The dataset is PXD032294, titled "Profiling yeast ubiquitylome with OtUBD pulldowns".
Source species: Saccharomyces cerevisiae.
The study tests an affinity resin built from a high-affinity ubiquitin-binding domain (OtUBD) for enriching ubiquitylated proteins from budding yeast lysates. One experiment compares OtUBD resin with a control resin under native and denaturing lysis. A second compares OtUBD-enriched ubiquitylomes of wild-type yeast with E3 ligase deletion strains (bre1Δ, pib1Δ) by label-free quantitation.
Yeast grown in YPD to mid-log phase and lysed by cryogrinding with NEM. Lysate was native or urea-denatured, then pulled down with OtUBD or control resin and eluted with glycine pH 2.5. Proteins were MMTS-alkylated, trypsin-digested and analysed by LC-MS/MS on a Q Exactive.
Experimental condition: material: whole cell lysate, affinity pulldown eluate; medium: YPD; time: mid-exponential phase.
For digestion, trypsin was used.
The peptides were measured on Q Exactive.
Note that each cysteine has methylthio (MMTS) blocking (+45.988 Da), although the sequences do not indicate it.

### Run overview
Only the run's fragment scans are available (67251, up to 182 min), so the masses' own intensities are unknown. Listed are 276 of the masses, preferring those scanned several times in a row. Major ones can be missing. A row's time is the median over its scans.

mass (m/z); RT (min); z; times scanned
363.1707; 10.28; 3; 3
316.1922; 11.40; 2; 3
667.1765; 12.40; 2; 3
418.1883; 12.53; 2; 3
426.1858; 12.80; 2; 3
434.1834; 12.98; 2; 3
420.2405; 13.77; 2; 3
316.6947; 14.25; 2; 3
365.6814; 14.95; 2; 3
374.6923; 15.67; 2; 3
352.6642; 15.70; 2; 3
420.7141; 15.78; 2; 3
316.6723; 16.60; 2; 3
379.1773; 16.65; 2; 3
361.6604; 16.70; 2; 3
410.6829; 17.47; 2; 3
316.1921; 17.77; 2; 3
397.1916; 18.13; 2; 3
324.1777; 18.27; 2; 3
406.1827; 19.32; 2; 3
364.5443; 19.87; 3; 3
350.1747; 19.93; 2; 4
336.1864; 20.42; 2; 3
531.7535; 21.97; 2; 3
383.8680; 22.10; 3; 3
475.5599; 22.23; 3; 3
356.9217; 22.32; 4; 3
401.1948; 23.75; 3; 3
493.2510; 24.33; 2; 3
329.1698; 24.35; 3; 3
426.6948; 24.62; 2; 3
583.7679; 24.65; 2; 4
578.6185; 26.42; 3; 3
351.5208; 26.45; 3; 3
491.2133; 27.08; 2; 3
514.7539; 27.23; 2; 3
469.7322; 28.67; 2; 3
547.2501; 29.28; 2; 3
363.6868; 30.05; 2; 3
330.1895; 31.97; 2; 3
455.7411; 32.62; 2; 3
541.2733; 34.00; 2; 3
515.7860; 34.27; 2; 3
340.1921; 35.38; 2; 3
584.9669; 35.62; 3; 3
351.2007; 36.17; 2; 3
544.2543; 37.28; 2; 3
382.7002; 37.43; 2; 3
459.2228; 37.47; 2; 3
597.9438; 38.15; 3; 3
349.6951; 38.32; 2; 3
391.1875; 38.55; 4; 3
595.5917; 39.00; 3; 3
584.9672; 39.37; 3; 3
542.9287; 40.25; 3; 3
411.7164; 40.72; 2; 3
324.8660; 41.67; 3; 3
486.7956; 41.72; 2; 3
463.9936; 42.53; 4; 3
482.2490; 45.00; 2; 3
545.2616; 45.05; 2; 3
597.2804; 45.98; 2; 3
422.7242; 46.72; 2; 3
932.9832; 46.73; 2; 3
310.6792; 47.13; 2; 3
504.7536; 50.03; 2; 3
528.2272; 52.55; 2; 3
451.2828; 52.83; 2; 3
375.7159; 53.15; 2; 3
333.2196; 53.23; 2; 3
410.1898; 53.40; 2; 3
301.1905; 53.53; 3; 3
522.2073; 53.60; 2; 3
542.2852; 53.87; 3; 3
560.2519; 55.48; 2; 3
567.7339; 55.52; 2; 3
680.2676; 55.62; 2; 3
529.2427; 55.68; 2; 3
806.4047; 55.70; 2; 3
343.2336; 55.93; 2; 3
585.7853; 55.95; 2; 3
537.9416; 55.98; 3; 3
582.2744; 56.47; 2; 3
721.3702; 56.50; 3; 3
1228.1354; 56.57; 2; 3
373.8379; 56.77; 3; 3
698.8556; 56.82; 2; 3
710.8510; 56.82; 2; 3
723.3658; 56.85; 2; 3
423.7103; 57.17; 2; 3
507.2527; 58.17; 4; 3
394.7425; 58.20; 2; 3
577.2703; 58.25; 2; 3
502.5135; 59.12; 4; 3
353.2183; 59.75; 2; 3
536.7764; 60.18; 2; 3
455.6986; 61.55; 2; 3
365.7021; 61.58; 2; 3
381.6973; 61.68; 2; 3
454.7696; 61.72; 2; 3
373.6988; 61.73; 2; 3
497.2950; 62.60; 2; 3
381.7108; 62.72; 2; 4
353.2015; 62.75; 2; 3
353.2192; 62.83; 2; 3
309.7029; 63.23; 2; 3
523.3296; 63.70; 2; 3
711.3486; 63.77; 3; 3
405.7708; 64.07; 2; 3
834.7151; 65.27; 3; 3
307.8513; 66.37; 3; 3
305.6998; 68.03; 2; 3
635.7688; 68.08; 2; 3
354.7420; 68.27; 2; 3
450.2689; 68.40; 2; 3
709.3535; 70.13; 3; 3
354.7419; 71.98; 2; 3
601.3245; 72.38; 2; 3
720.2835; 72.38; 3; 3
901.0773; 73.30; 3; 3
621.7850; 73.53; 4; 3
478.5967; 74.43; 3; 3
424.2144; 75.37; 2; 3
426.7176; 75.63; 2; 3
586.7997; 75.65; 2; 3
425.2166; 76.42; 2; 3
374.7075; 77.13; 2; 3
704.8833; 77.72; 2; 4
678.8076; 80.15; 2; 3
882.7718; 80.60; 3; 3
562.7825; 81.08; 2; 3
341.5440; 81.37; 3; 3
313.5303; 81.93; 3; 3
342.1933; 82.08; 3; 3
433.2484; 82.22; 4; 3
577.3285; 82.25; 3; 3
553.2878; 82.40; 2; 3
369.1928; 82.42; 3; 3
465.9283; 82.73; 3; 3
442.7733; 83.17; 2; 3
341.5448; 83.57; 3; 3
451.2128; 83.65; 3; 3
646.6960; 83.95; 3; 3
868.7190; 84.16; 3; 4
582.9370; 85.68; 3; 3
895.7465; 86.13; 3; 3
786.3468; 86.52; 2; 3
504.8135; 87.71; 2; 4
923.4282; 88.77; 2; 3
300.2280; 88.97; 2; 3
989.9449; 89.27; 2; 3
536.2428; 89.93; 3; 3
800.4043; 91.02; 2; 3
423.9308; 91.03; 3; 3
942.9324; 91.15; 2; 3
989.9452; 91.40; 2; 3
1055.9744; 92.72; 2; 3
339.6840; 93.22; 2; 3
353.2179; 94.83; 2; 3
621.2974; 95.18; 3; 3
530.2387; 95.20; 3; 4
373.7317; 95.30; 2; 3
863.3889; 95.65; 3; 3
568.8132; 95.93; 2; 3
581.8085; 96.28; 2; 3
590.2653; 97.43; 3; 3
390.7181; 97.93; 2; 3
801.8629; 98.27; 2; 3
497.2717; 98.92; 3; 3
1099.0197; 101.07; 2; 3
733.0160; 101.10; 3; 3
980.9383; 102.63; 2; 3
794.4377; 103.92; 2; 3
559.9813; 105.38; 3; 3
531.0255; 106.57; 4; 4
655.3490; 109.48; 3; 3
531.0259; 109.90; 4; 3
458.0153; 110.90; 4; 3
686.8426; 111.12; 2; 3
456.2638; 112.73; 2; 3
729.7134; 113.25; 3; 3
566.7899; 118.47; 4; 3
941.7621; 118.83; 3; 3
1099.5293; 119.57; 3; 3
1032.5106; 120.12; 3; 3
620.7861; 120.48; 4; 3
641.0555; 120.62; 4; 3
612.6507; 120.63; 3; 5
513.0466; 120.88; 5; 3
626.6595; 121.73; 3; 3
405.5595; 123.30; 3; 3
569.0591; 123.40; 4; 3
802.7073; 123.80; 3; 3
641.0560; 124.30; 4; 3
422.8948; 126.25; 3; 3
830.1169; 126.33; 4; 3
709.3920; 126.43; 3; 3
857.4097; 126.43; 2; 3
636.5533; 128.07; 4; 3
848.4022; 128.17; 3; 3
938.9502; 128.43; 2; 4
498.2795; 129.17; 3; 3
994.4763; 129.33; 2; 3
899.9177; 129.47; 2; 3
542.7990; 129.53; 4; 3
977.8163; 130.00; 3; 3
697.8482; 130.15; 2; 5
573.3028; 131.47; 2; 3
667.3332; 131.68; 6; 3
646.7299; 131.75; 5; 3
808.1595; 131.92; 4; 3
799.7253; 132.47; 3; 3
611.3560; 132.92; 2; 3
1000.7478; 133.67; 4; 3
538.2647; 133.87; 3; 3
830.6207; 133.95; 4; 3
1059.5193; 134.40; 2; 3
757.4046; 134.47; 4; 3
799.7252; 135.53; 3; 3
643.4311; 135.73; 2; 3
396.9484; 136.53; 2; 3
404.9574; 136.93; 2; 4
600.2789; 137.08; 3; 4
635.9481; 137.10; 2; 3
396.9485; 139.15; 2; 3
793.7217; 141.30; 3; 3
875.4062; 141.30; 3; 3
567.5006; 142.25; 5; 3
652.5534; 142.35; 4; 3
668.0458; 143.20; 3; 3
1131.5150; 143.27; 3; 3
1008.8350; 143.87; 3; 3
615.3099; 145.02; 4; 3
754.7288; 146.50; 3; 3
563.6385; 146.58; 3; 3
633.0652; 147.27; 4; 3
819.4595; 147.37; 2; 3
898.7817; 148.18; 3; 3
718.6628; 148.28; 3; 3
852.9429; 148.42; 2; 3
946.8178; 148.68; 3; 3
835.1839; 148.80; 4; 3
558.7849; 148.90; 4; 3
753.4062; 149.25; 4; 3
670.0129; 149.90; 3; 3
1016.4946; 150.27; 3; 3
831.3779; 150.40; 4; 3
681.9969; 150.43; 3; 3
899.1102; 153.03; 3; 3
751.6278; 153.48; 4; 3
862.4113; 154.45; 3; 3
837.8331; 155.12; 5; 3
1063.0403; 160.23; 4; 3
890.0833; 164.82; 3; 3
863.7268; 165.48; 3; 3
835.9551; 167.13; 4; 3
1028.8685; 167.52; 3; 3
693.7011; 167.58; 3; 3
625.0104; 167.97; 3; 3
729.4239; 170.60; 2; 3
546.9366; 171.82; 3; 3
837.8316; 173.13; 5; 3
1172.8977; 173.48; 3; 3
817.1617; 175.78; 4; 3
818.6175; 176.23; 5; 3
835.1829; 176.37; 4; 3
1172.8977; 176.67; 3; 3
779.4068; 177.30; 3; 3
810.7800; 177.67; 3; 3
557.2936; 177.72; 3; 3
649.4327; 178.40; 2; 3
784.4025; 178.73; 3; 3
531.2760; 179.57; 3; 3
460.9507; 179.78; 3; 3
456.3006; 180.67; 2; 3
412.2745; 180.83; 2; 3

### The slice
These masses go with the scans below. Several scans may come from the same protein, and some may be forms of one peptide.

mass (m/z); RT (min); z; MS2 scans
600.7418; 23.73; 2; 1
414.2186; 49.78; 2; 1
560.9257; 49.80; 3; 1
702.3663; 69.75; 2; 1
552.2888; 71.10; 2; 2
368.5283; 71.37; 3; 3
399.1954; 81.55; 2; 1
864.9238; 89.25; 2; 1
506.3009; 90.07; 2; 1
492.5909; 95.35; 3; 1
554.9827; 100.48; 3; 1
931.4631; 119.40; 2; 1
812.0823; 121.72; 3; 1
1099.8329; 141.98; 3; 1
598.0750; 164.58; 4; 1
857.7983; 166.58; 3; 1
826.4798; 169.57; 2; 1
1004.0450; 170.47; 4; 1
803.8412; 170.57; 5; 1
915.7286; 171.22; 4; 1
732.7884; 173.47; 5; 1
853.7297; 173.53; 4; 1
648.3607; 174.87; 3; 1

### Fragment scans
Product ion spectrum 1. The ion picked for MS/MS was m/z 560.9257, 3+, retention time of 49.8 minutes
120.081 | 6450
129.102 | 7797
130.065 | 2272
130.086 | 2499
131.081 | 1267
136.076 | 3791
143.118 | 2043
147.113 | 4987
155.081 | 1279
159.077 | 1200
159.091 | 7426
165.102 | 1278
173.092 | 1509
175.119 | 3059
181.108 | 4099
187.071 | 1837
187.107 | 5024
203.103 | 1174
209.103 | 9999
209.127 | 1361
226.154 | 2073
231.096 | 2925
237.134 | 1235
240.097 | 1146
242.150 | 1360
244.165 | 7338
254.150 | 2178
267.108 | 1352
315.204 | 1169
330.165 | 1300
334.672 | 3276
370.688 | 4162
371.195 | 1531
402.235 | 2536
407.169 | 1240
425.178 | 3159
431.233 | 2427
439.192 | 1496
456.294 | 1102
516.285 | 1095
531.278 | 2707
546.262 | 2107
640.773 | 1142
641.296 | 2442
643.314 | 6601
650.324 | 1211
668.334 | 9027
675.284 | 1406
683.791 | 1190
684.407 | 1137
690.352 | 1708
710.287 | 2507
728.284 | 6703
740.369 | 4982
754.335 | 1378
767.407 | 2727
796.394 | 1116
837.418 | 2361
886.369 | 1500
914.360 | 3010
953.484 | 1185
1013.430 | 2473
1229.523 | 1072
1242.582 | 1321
Best candidate: HATESSDWVHESAPK (prob. 99%)
Annotation: 129.102 = y(1)-18, 130.086 = y(1)-17, 131.081 = SA-28 internal, 147.113 = y(1), 155.081 = AT-18 internal, 159.077 = SA internal, 159.091 = immonium W, 173.092 = AT internal, 181.108 = a(2), 203.103 = TE-28 internal, 209.103 = b(2), 226.154 = y(2)-18, 231.096 = TE internal, 237.134 = VH internal, 244.165 = y(2), 267.108 = HE internal, 315.204 = y(3), 334.672 = y(6)^2, 402.235 = y(4), 425.178 = HESA internal, 439.192 = b(4), 531.278 = y(5), 650.324 = y(6)-18, 668.334 = y(6), 683.791 = b(12)^2, 728.284 = b(7), 767.407 = y(7), 886.369 = a(8), 914.360 = b(8), 953.484 = y(8), 1013.430 = b(9), 1242.582 = y(11)

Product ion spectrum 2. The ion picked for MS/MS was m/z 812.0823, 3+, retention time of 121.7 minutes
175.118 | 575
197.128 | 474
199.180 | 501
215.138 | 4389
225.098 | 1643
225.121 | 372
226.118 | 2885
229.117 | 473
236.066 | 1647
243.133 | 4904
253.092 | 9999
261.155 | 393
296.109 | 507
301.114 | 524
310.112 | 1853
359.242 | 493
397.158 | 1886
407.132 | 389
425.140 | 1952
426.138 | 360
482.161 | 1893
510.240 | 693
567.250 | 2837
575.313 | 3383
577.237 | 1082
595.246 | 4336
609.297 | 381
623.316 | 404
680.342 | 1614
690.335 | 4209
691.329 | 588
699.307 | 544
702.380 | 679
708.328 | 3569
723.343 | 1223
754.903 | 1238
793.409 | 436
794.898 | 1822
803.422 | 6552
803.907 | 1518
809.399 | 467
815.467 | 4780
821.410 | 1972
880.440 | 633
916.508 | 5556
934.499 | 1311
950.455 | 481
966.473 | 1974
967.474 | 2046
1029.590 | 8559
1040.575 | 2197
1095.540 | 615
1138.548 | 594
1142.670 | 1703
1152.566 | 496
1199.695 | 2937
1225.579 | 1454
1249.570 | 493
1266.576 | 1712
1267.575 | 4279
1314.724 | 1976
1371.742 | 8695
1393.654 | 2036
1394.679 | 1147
Best candidate: KPSLEFLPQPASSTNLNFNSNK isolated at M+1 (prob. 90%)
Annotation: 261.155 = y(2), 609.297 = y(5), 702.380 = b(6), 723.343 = y(6), 815.467 = b(7), 1040.575 = b(9), 1095.540 = y(20)-18^2, 1138.548 = y(10), 1225.579 = y(11)

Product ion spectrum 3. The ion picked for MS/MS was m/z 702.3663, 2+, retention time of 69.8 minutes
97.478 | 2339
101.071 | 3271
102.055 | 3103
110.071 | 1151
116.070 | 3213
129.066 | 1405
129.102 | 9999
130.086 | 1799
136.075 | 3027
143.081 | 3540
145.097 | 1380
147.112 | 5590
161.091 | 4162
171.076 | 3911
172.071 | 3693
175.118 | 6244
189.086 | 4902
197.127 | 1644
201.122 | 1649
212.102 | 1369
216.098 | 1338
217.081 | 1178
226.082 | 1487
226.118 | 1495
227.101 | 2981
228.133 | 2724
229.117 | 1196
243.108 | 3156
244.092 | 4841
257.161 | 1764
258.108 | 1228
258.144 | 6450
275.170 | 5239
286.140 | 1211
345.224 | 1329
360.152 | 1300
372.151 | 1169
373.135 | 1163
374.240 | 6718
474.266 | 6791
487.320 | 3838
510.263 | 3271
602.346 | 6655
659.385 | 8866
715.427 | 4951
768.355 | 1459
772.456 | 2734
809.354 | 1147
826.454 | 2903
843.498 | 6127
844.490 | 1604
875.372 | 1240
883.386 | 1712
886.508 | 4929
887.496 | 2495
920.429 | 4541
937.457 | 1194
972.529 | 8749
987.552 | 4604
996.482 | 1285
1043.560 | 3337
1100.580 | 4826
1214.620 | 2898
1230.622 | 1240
Best candidate: not identified

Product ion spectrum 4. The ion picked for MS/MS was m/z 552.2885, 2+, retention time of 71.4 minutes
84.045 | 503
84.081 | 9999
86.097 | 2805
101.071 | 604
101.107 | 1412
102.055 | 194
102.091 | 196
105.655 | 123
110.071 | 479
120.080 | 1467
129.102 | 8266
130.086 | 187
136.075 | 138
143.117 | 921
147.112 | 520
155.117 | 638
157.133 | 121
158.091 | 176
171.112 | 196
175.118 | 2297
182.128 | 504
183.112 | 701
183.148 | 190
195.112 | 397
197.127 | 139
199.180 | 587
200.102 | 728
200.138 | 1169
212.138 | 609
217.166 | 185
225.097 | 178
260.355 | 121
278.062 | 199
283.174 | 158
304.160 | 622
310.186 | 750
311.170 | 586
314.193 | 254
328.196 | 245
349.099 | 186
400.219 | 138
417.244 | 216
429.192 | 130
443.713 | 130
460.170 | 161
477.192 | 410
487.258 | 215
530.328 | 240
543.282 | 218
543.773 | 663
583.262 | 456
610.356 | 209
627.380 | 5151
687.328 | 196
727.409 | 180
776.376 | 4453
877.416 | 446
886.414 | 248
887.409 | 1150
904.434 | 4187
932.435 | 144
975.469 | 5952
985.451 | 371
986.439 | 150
Best candidate: KAQCPIIER (prob. 99%)
Annotation: 84.045 = immonium E-18, 84.081 = immonium K-17, 86.097 = immonium L/I, 101.071 = immonium Q, 101.107 = a(1), 102.055 = immonium E, 158.091 = y(1)-17, 175.118 = y(1), 182.128 = b(2)-18, 183.112 = b(2)-17, 200.102 = AQ internal, 200.138 = b(2), 278.062 = QC internal, 304.160 = y(2), 310.186 = b(3)-18, 311.170 = b(3)-17, 314.193 = y(5)^2, 328.196 = b(3), 349.099 = AQC internal, 400.219 = y(3)-17, 417.244 = y(3), 443.713 = y(7)-18^2, 460.170 = b(4)-17, 477.192 = b(4), 530.328 = y(4), 543.282 = prec-18^2, 543.773 = prec-17^2, 610.356 = y(5)-17, 627.380 = y(5), 687.328 = b(6), 776.376 = y(6), 887.409 = y(7)-17, 904.434 = y(7), 975.469 = y(8)

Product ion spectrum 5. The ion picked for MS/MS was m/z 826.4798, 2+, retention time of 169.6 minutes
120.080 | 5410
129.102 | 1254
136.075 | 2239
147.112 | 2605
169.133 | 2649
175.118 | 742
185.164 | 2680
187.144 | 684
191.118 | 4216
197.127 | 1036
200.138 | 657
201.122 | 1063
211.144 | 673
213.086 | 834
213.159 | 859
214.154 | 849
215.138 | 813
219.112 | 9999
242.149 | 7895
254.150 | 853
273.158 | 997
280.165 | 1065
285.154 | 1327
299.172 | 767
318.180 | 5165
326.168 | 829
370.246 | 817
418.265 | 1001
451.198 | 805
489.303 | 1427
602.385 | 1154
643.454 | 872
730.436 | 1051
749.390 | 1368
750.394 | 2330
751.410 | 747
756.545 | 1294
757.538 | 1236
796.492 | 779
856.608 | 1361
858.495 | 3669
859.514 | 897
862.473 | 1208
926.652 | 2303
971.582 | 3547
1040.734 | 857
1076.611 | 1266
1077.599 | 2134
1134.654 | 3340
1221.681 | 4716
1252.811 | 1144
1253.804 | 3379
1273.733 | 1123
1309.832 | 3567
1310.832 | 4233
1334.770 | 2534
Best candidate: AFVLSYLQQLASALK (prob. 90%)
Annotation: 120.080 = immonium F, 129.102 = y(1)-18, 136.075 = immonium Y, 147.112 = y(1), 185.164 = VL-28 internal, 191.118 = a(2), 201.122 = LS internal, 213.159 = VL internal, 214.154 = LQ-28 internal, 219.112 = b(2), 242.149 = LQ internal, 318.180 = b(3), 418.265 = y(4), 489.303 = y(5), 602.385 = y(6), 730.436 = y(7), 858.495 = y(8), 971.582 = y(9), 1134.654 = y(10), 1221.681 = y(11), 1334.770 = y(12)

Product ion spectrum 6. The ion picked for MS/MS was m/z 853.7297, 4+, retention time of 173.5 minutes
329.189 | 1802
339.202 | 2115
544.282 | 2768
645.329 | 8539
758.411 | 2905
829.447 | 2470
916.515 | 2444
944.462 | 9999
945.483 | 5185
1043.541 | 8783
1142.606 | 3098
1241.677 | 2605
Best candidate: IIKHTLDIINVLTDQNPIQVVVDAITNTGPR isolated at M+1 (prob. 85%) or something unlisted (prob. 15%)
Annotation: 329.189 = y(3), 339.202 = PIQ internal, 544.282 = y(5), 645.329 = y(6), 758.411 = y(7), 829.447 = y(8), 916.515 = b(16)^2, 944.462 = y(9), 1043.541 = y(10), 1142.606 = y(11), 1241.677 = y(12)

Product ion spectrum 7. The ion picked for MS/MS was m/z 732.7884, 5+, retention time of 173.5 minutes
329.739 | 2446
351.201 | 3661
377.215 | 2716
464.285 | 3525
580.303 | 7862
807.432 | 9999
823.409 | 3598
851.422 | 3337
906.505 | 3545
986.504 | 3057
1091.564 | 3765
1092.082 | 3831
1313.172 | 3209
Best candidate: HTLDIINVLTDQNPIQVVVDAITNTGPREDTTR isolated at M+1 (prob. 60%) or something unlisted (prob. 40%)
Annotation: 377.215 = y(3), 580.303 = b(5), 807.432 = b(7), 823.409 = y(15)^2, 906.505 = b(8), 986.504 = y(18)^2, 1091.564 = y(20)^2

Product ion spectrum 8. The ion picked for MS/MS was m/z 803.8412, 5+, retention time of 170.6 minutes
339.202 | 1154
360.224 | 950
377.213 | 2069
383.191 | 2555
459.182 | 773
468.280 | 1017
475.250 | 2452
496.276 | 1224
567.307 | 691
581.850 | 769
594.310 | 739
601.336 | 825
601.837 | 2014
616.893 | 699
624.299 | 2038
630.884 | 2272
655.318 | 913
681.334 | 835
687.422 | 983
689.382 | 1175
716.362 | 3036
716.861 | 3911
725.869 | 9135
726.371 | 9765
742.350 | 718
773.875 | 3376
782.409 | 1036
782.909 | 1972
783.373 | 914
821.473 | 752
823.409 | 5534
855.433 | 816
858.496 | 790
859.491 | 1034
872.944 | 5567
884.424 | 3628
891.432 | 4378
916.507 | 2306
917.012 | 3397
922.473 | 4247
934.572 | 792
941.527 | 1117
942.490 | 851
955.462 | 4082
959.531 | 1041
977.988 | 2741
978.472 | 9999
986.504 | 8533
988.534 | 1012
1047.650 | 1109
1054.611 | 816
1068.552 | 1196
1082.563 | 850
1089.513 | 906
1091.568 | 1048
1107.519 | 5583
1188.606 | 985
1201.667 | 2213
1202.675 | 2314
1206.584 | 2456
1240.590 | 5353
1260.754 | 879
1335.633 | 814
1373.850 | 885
Best candidate: IIKHTLDIINVLTDQNPIQVVVDAITNTGPREDTTR isolated at M+2 (prob. 85%) or something unlisted (prob. 15%)
Annotation: 339.202 = PIQ internal, 377.213 = y(3), 459.182 = TDQN internal, 624.299 = y(11)^2, 630.884 = b(11)^2, 687.422 = b(12)^2, 716.362 = y(13)^2, 716.861 = y(13)^2 isotope, 773.875 = y(14)^2, 821.473 = b(7), 823.409 = y(15)^2, 859.491 = b(15)^2, 872.944 = y(16)^2, 916.507 = b(16)^2, 917.012 = b(16)^2 isotope, 922.473 = y(17)^2, 934.572 = b(8), 977.988 = y(18)-17^2, 986.504 = y(18)^2, 1047.650 = b(9), 1082.563 = y(20)-18^2, 1091.568 = y(20)^2, 1260.754 = b(11), 1373.850 = b(12)

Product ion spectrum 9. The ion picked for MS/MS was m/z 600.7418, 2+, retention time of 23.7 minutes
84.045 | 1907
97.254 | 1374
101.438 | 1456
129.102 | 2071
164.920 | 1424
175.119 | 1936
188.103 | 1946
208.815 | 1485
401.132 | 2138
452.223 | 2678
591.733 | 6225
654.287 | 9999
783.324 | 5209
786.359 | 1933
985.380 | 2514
Best candidate: QSSDESDNYR (prob. 99%)
Annotation: 84.045 = immonium E-18, 175.119 = y(1), 188.103 = a(2), 401.132 = b(4)-17, 452.223 = y(3), 591.733 = prec-18^2, 654.287 = y(5), 783.324 = y(6), 985.380 = y(8)

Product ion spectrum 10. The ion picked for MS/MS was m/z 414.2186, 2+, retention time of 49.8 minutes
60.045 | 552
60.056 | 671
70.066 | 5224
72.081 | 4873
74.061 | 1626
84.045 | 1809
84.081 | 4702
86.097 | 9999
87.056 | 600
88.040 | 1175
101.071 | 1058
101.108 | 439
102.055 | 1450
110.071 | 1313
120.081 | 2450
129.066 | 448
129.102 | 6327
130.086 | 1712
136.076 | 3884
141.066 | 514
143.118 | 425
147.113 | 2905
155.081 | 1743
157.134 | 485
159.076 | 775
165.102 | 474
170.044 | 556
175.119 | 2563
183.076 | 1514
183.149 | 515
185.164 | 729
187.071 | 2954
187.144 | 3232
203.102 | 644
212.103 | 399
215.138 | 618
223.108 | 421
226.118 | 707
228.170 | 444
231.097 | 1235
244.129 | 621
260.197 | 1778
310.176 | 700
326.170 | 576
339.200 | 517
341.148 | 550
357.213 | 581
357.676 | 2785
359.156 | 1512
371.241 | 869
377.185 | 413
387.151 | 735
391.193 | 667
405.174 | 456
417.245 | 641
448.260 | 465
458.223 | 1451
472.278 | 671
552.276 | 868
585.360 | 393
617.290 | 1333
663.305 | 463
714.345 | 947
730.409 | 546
Best candidate: LPGSYYK (prob. 95%)
Annotation: 60.045 = immonium S, 70.066 = immonium P, 84.081 = immonium K-17, 86.097 = immonium L/I, 101.108 = immonium K, 129.102 = y(1)-18, 130.086 = y(1)-17, 136.076 = immonium Y, 147.113 = y(1), 183.149 = a(2), 310.176 = y(2), 357.676 = y(6)^2, 405.174 = PGSY internal, 617.290 = y(5), 714.345 = y(6)

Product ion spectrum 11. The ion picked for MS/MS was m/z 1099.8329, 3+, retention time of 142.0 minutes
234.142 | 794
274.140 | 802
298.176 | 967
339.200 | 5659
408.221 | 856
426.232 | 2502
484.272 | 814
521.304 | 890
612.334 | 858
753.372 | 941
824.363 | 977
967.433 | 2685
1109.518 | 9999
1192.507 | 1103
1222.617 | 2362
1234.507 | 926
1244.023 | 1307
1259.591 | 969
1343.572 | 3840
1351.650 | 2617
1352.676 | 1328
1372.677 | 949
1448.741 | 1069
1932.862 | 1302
Best candidate: SVSPLQSITSCNTPMSEHELPVSSSNSFER isolated at M+1 (prob. 70%) or SVSPLQSITSCN[+0.9840]TPMSEHELPVSSSNSFER (prob. 20%)
Annotation for the leading candidate: 274.140 = b(3), 298.176 = SPL internal, 339.200 = PLQ internal, 426.232 = SPLQ internal, 484.272 = b(5), 612.334 = b(6), 1109.518 = y(10), 1192.507 = y(21)^2, 1222.617 = y(11), 1234.507 = y(22)-17^2, 1351.650 = y(12), 1932.862 = y(17)

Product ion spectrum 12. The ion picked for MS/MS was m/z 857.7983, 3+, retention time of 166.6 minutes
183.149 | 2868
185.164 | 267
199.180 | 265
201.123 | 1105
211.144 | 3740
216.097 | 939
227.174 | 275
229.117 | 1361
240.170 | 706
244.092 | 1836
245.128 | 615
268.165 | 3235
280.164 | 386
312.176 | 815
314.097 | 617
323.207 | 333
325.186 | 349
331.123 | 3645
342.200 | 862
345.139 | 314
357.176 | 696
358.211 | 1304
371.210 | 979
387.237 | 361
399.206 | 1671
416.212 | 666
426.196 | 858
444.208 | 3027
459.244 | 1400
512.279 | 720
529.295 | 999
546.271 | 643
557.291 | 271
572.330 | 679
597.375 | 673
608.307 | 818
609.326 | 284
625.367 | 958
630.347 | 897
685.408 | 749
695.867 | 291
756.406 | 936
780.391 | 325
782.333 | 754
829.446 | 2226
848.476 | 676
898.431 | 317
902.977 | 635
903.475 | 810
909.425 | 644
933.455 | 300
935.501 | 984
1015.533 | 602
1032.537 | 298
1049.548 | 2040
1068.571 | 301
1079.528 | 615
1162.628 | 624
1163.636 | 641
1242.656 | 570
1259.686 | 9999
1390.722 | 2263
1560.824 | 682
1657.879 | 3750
Best candidate: ISQDLPLFPGLMPINSYLLFHR (prob. 99%)
Annotation: 183.149 = LP-28 internal, 199.180 = LL-28 internal, 201.123 = b(2), 211.144 = LP internal, 216.097 = SQ internal, 227.174 = LL internal, 229.117 = DL internal, 244.092 = QD internal, 245.128 = FP internal, 268.165 = PGL internal, 312.176 = y(2), 325.186 = PIN internal, 331.123 = SQD internal, 357.176 = QDL internal, 358.211 = PLF internal, 399.206 = PGLM internal, 416.212 = a(4), 426.196 = b(4)-18, 444.208 = b(4), 459.244 = y(3), 529.295 = a(5), 557.291 = b(5), 572.330 = y(4), 625.367 = PLFPGL internal, 630.347 = y(10)^2, 685.408 = y(5), 695.867 = y(11)^2, 829.446 = y(14)^2, 848.476 = y(6), 902.977 = y(15)^2, 903.475 = y(15)^2 isotope, 935.501 = y(7), 1049.548 = y(8), 1068.571 = b(10), 1162.628 = y(9), 1163.636 = b(11)-18, 1242.656 = y(10)-17, 1259.686 = y(10), 1390.722 = y(11), 1560.824 = y(13), 1657.879 = y(14)

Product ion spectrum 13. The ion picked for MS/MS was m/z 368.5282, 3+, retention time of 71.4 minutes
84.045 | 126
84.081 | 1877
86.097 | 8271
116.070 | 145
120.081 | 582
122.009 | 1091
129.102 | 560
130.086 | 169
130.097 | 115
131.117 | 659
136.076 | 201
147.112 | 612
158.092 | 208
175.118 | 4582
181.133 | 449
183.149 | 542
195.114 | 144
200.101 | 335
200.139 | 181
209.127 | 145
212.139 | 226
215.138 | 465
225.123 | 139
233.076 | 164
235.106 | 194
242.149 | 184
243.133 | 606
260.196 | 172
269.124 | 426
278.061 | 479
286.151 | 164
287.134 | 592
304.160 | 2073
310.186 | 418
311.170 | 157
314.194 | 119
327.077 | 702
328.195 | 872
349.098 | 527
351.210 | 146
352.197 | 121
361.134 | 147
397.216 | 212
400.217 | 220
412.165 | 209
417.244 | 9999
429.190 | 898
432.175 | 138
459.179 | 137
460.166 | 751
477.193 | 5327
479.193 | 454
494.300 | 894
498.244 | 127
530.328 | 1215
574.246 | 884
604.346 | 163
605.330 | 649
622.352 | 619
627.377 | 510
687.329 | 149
Same neutral mass as scan 4, in a different charge state and at about the same time. Shared peaks include scan 4's b(4), b(6), y(1), y(2), y(3), y(4), y(5) and y(5)^2.
Best candidate: KAQCPIIER (prob. 99%)
Annotation: 84.045 = immonium E-18, 84.081 = immonium K-17, 86.097 = immonium L/I, 158.092 = y(1)-17, 175.118 = y(1), 200.101 = AQ internal, 200.139 = b(2), 209.127 = y(3)^2, 215.138 = IE-28 internal, 225.123 = IE-18 internal, 243.133 = IE internal, 278.061 = QC internal, 286.151 = y(2)-18, 287.134 = y(2)-17, 304.160 = y(2), 310.186 = b(3)-18, 311.170 = b(3)-17, 314.194 = y(5)^2, 328.195 = b(3), 349.098 = AQC internal, 400.217 = y(3)-17, 417.244 = y(3), 459.179 = b(4)-18, 460.166 = b(4)-17, 477.193 = b(4), 530.328 = y(4), 574.246 = b(5), 627.377 = y(5), 687.329 = b(6)

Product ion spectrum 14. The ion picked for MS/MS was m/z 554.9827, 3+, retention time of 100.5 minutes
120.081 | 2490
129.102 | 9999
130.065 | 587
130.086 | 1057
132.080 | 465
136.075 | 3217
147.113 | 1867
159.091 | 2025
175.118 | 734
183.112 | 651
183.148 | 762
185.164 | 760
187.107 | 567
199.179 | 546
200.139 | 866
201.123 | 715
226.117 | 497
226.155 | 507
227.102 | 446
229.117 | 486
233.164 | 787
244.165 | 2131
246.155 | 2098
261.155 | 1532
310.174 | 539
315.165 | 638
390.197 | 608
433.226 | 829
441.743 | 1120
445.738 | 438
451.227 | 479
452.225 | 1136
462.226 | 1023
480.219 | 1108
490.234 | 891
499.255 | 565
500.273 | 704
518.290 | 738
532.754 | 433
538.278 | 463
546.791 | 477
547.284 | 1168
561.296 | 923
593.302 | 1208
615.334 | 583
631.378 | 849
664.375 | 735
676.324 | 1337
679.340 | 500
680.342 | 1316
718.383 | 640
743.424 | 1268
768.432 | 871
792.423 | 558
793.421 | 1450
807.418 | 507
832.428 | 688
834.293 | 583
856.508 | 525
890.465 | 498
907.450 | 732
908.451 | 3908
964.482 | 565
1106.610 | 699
Best candidate: KVDTISYIKEELPK (prob. 99%)
Annotation: 129.102 = y(1)-18, 130.086 = y(1)-17, 136.075 = immonium Y, 147.113 = y(1), 226.155 = y(2)-18, 244.165 = y(2), 615.334 = y(5), 718.383 = y(12)^2, 743.424 = y(6), 807.418 = b(7), 856.508 = y(7), 1106.610 = y(9)

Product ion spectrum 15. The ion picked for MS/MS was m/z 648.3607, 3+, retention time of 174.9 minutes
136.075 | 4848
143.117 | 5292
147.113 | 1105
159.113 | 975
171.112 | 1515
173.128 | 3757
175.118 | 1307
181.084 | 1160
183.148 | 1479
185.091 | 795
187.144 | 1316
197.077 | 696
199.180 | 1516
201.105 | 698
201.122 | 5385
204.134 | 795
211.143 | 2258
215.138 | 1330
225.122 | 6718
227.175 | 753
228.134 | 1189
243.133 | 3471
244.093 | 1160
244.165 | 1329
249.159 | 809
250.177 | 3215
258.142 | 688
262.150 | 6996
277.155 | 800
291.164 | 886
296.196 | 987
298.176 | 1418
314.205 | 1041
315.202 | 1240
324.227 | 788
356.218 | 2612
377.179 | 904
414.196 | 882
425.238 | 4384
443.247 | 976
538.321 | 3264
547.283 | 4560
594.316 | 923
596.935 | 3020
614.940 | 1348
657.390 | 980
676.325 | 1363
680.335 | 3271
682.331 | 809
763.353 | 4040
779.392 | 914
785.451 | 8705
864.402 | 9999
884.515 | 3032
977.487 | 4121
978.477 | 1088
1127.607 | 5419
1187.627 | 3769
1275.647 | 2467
Best candidate: [+42.0106]-SLISILSPLITSEGLDSR (prob. 99%)
Annotation: 143.117 = GL-28 internal, 171.112 = GL internal, 173.128 = IS-28 internal, 175.118 = y(1), 183.148 = PL-28 internal, 185.091 = SP internal, 199.180 = LI-28 internal, 201.122 = IS internal, 211.143 = PL internal, 215.138 = a(2), 225.122 = b(2)-18, 227.175 = LI internal, 243.133 = b(2), 262.150 = y(2), 296.196 = LIS-18 internal, 298.176 = LSP internal, 314.205 = LIS internal, 324.227 = PLI internal, 356.218 = b(3), 377.179 = y(3), 425.238 = b(4)-18, 443.247 = b(4), 538.321 = b(5)-18, 547.283 = y(5), 594.316 = y(11)^2, 676.325 = y(6), 763.353 = y(7), 864.402 = y(8), 977.487 = y(9), 1187.627 = y(11)

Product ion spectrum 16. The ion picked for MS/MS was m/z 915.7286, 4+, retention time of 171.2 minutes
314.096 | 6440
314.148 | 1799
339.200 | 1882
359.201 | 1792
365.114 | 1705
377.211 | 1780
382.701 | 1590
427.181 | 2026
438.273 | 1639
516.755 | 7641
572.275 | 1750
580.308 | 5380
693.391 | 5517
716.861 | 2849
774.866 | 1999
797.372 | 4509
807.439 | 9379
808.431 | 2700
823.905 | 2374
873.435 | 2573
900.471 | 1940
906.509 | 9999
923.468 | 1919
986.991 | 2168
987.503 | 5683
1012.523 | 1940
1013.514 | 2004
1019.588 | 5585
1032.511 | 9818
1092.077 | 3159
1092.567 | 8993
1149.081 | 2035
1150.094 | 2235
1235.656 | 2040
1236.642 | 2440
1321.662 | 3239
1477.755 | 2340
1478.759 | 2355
Best candidate: HTLDIINVLTDQNPIQVVVDAITN[+0.9840]TGPREDTTR (prob. 90%)
Annotation: 339.200 = PIQ internal, 359.201 = y(3)-18, 377.211 = y(3), 438.273 = PIQV internal, 516.755 = y(9)^2, 580.308 = b(5), 693.391 = b(6), 716.861 = y(13)^2, 807.439 = b(7), 823.905 = y(15)^2, 873.435 = y(16)^2, 906.509 = b(8), 986.991 = y(18)^2, 1019.588 = b(9), 1032.511 = y(9), 1092.077 = y(20)^2, 1149.081 = y(21)^2, 1235.656 = b(11), 1477.755 = b(13), 1478.759 = b(13) isotope

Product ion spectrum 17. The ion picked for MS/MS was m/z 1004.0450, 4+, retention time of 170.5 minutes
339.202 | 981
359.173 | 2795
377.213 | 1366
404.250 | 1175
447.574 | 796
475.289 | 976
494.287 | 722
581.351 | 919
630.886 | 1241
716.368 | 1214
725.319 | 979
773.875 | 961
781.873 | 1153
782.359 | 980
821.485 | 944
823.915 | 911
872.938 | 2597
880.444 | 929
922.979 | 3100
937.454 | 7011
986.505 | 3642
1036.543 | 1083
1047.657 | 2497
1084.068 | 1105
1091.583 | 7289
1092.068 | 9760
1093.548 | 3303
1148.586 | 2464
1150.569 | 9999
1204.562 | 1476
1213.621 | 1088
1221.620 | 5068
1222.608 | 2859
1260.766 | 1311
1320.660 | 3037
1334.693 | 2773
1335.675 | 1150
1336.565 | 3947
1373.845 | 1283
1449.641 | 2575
Best candidate: IIKHTLDIINVLTDQNPIQVVVDAITNTGPREDTTR (prob. 90%)
Annotation: 339.202 = PIQ internal, 377.213 = y(3), 581.351 = b(10)^2, 630.886 = b(11)^2, 716.368 = y(13)^2, 773.875 = y(14)^2, 821.485 = b(7), 872.938 = y(16)^2, 986.505 = y(18)^2, 1047.657 = b(9), 1091.583 = y(20)^2, 1148.586 = y(21)^2, 1260.766 = b(11), 1320.660 = y(24)^2, 1373.845 = b(12)

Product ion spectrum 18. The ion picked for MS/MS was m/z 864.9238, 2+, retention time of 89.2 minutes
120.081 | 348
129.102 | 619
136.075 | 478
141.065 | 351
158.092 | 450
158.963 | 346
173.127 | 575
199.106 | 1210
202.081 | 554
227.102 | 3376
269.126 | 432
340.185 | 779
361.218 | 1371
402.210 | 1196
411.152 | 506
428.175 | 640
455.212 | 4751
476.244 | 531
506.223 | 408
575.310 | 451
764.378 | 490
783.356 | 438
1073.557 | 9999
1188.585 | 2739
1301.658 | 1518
Best candidate: SNPELDPTNSVVDVSR (prob. 90%)
Annotation: 158.092 = y(1)-17, 199.106 = PT internal, 202.081 = b(2), 227.102 = PE internal, 340.185 = PEL internal, 361.218 = y(3), 411.152 = b(4)-17, 428.175 = b(4), 455.212 = PELD internal, 476.244 = y(4), 575.310 = y(5), 764.378 = y(14)^2, 1073.557 = y(10), 1188.585 = y(11), 1301.658 = y(12)

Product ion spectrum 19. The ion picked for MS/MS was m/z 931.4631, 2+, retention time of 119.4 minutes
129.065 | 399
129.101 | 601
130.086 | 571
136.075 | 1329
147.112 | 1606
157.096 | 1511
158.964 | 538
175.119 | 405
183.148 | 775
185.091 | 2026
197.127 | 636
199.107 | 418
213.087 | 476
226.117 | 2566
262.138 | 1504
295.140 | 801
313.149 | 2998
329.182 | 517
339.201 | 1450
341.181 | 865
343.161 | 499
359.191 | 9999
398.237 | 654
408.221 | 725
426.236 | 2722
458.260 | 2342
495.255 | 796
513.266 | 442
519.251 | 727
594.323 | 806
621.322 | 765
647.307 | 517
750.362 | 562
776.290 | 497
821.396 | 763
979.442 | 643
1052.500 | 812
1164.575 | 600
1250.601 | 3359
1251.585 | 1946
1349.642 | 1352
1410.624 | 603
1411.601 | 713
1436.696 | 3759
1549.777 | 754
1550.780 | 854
Best candidate: SPQLSVSDNIAEYVPDK (prob. 99%)
Annotation: 129.101 = y(1)-18, 130.086 = y(1)-17, 136.075 = immonium Y, 147.112 = y(1), 157.096 = a(2), 185.091 = b(2), 197.127 = VP internal, 213.087 = PD internal, 226.117 = PQ internal, 262.138 = y(2), 295.140 = b(3)-18, 313.149 = b(3), 329.182 = QLS internal, 339.201 = PQL internal, 341.181 = y(3)-18, 343.161 = DNI internal, 359.191 = y(3), 398.237 = a(4), 408.221 = b(4)-18, 426.236 = b(4), 458.260 = y(4), 495.255 = b(5)-18, 513.266 = b(5), 594.323 = b(6)-18, 621.322 = y(5), 750.362 = y(6), 821.396 = y(7), 1250.601 = y(11), 1349.642 = y(12), 1436.696 = y(13), 1549.777 = y(14), 1550.780 = y(14) isotope

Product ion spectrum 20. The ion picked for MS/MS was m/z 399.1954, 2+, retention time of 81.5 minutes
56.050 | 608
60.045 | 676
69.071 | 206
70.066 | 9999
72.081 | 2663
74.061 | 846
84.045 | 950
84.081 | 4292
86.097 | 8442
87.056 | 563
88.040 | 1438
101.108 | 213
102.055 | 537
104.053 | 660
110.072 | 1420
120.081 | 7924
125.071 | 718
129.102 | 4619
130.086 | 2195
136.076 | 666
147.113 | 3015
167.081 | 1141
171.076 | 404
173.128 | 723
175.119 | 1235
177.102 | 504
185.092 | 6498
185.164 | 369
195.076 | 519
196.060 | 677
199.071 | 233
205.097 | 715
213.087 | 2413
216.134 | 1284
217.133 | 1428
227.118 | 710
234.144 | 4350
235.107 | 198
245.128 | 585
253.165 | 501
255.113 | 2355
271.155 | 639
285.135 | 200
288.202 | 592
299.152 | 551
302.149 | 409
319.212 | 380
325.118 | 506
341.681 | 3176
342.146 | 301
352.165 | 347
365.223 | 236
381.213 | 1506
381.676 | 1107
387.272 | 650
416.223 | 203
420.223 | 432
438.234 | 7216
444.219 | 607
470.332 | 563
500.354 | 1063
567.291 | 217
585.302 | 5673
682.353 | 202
Best candidate: DPFGFSK (prob. 99%)
Annotation: 60.045 = immonium S, 70.066 = immonium P, 84.081 = immonium K-17, 88.040 = a(1), 101.108 = immonium K, 120.081 = immonium F, 129.102 = y(1)-18, 130.086 = y(1)-17, 147.113 = y(1), 177.102 = FG-28 internal, 185.092 = a(2), 195.076 = b(2)-18, 205.097 = FG internal, 213.087 = b(2), 216.134 = y(2)-18, 217.133 = PF-28 internal, 234.144 = y(2), 235.107 = FS internal, 245.128 = PF internal, 302.149 = PFG internal, 341.681 = y(6)^2, 342.146 = b(3)-18, 352.165 = FGF internal, 381.213 = y(3), 420.223 = y(4)-18, 438.234 = y(4), 567.291 = y(5)-18, 585.302 = y(5), 682.353 = y(6)

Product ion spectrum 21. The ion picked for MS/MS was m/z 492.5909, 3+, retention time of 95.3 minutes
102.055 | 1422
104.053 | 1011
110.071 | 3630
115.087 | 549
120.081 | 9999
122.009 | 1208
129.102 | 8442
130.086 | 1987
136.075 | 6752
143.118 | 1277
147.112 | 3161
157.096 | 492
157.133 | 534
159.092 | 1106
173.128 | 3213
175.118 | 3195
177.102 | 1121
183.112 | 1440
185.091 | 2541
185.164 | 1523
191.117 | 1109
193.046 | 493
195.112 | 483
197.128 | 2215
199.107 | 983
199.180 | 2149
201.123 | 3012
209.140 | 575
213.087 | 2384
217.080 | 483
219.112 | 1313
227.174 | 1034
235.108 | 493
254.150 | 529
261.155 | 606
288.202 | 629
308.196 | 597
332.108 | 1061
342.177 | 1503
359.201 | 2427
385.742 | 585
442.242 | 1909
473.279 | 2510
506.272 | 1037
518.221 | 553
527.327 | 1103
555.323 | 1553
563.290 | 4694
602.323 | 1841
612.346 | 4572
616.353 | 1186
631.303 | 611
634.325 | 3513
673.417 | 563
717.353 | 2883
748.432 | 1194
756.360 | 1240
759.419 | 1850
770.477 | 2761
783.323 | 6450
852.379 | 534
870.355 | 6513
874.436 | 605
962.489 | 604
Best candidate: RVEGLGFDELNAR (prob. 99%)
Annotation: 102.055 = immonium E, 120.081 = b(2)-17^2, 175.118 = y(1), 442.242 = b(4), 473.279 = y(4), 527.327 = a(5), 555.323 = b(5), 602.323 = y(5), 612.346 = b(6), 717.353 = y(6), 759.419 = b(7), 874.436 = b(8)

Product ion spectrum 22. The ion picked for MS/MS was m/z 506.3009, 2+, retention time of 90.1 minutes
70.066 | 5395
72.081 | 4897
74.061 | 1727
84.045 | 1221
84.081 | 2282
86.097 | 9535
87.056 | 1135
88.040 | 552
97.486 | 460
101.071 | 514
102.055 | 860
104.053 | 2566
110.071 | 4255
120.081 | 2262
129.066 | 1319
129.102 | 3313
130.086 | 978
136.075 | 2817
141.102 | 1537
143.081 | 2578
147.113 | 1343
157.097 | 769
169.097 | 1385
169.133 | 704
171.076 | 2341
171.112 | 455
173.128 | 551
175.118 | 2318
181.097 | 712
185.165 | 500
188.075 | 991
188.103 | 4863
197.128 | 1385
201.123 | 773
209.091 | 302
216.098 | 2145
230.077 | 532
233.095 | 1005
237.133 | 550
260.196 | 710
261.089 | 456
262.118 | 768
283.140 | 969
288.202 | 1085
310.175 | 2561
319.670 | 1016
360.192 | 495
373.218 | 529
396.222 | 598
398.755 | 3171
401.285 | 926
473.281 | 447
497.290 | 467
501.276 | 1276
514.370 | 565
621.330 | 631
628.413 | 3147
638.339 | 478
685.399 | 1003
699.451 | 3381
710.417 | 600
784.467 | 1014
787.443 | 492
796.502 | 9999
Best candidate: NTPANILLR (prob. 99%)
Annotation: 70.066 = immonium P, 74.061 = immonium T, 86.097 = immonium L/I, 87.056 = a(1), 141.102 = PA-28 internal, 169.097 = PA internal, 175.118 = y(1), 188.103 = a(2), 216.098 = b(2), 283.140 = PAN internal, 288.202 = y(2), 396.222 = PANI internal, 398.755 = y(7)^2, 401.285 = y(3), 497.290 = prec-18^2, 514.370 = y(4), 628.413 = y(5), 699.451 = y(6), 796.502 = y(7)

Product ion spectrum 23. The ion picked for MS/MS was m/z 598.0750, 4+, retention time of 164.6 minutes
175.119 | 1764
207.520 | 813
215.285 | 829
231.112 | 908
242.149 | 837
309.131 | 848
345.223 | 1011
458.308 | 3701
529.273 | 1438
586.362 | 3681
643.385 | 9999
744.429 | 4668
Best candidate: KREDPWNAIIAGFFTGGALAVR (prob. 90%)
Annotation: 175.119 = y(1), 242.149 = IAG internal, 345.223 = y(3), 458.308 = y(4), 529.273 = b(4), 586.362 = y(6), 643.385 = y(7), 744.429 = y(8)

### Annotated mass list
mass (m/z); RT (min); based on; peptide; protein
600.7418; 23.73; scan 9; QSSDESDNYR; NDC1
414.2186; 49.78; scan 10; LPGSYYK; TPS3 (or a close relative)
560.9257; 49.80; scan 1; HATESSDWVHESAPK; VBA4
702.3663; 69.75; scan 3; unlabelled; -
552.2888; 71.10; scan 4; KAQCPIIER; RPS5
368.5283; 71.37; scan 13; KAQCPIIER; RPS5
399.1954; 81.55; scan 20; DPFGFSK; RSN1
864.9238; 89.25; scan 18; SNPELDPTNSVVDVSR; PIB2
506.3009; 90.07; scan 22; NTPANILLR; MET12
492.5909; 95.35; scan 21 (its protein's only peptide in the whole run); RVEGLGFDELNAR; PAC2 (rests on one peptide)
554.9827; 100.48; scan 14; KVDTISYIKEELPK; RSN1
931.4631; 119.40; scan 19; SPQLSVSDNIAEYVPDK; RSN1
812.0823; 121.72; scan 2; KPSLEFLPQPASSTNLNFNSNK isolated at M+1; PIB2
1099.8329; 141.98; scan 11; SVSPLQSITSCNTPMSEHELPVSSSNSFER isolated at M+1 (uncertain); VBA4
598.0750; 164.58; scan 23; KREDPWNAIIAGFFTGGALAVR; TIM17
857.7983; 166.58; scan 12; ISQDLPLFPGLMPINSYLLFHR; MET12
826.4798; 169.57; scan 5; AFVLSYLQQLASALK; ATG1
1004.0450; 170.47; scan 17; IIKHTLDIINVLTDQNPIQVVVDAITNTGPREDTTR; RPS5
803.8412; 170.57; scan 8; IIKHTLDIINVLTDQNPIQVVVDAITNTGPREDTTR isolated at M+2; RPS5
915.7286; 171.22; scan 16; HTLDIINVLTDQNPIQVVVDAITN[+0.9840]TGPREDTTR; RPS5
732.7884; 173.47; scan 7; HTLDIINVLTDQNPIQVVVDAITNTGPREDTTR isolated at M+1 (uncertain); RPS5, if the peptide is right
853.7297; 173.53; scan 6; IIKHTLDIINVLTDQNPIQVVVDAITNTGPR isolated at M+1; RPS5
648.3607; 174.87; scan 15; [+42.0106]-SLISILSPLITSEGLDSR; GUP1

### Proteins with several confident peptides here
- Scans 1 and 11: 2 peptides of Vacuolar basic amino acid transporter 4 (VBA4, Q04602). These scans cover residues 145-174 and 705-719 of its 768 residues.
- Scans 2 and 18: 2 peptides of Glutamine sensor PIB2 (PIB2, P53191). These scans cover residues 165-180 and 298-319 of its 635 residues.
- Scans 4, 6, 8, 13, 16 and 17: 4 peptides of Small ribosomal subunit protein uS7 (RPS5, P26783). These scans cover residues 84-92 and 113-148 of its 225 residues. Scan 7 may belong here too.
- Scans 12 and 22: 2 peptides of Methylenetetrahydrofolate reductase 1 (MET12, P46151). These scans cover residues 208-229 and 619-627 of its 657 residues.
- Scans 14, 19 and 20: 3 peptides of Uncharacterized protein RSN1 (RSN1, Q03516). These scans cover residues 267-283, 301-314 and 874-880 of its 953 residues.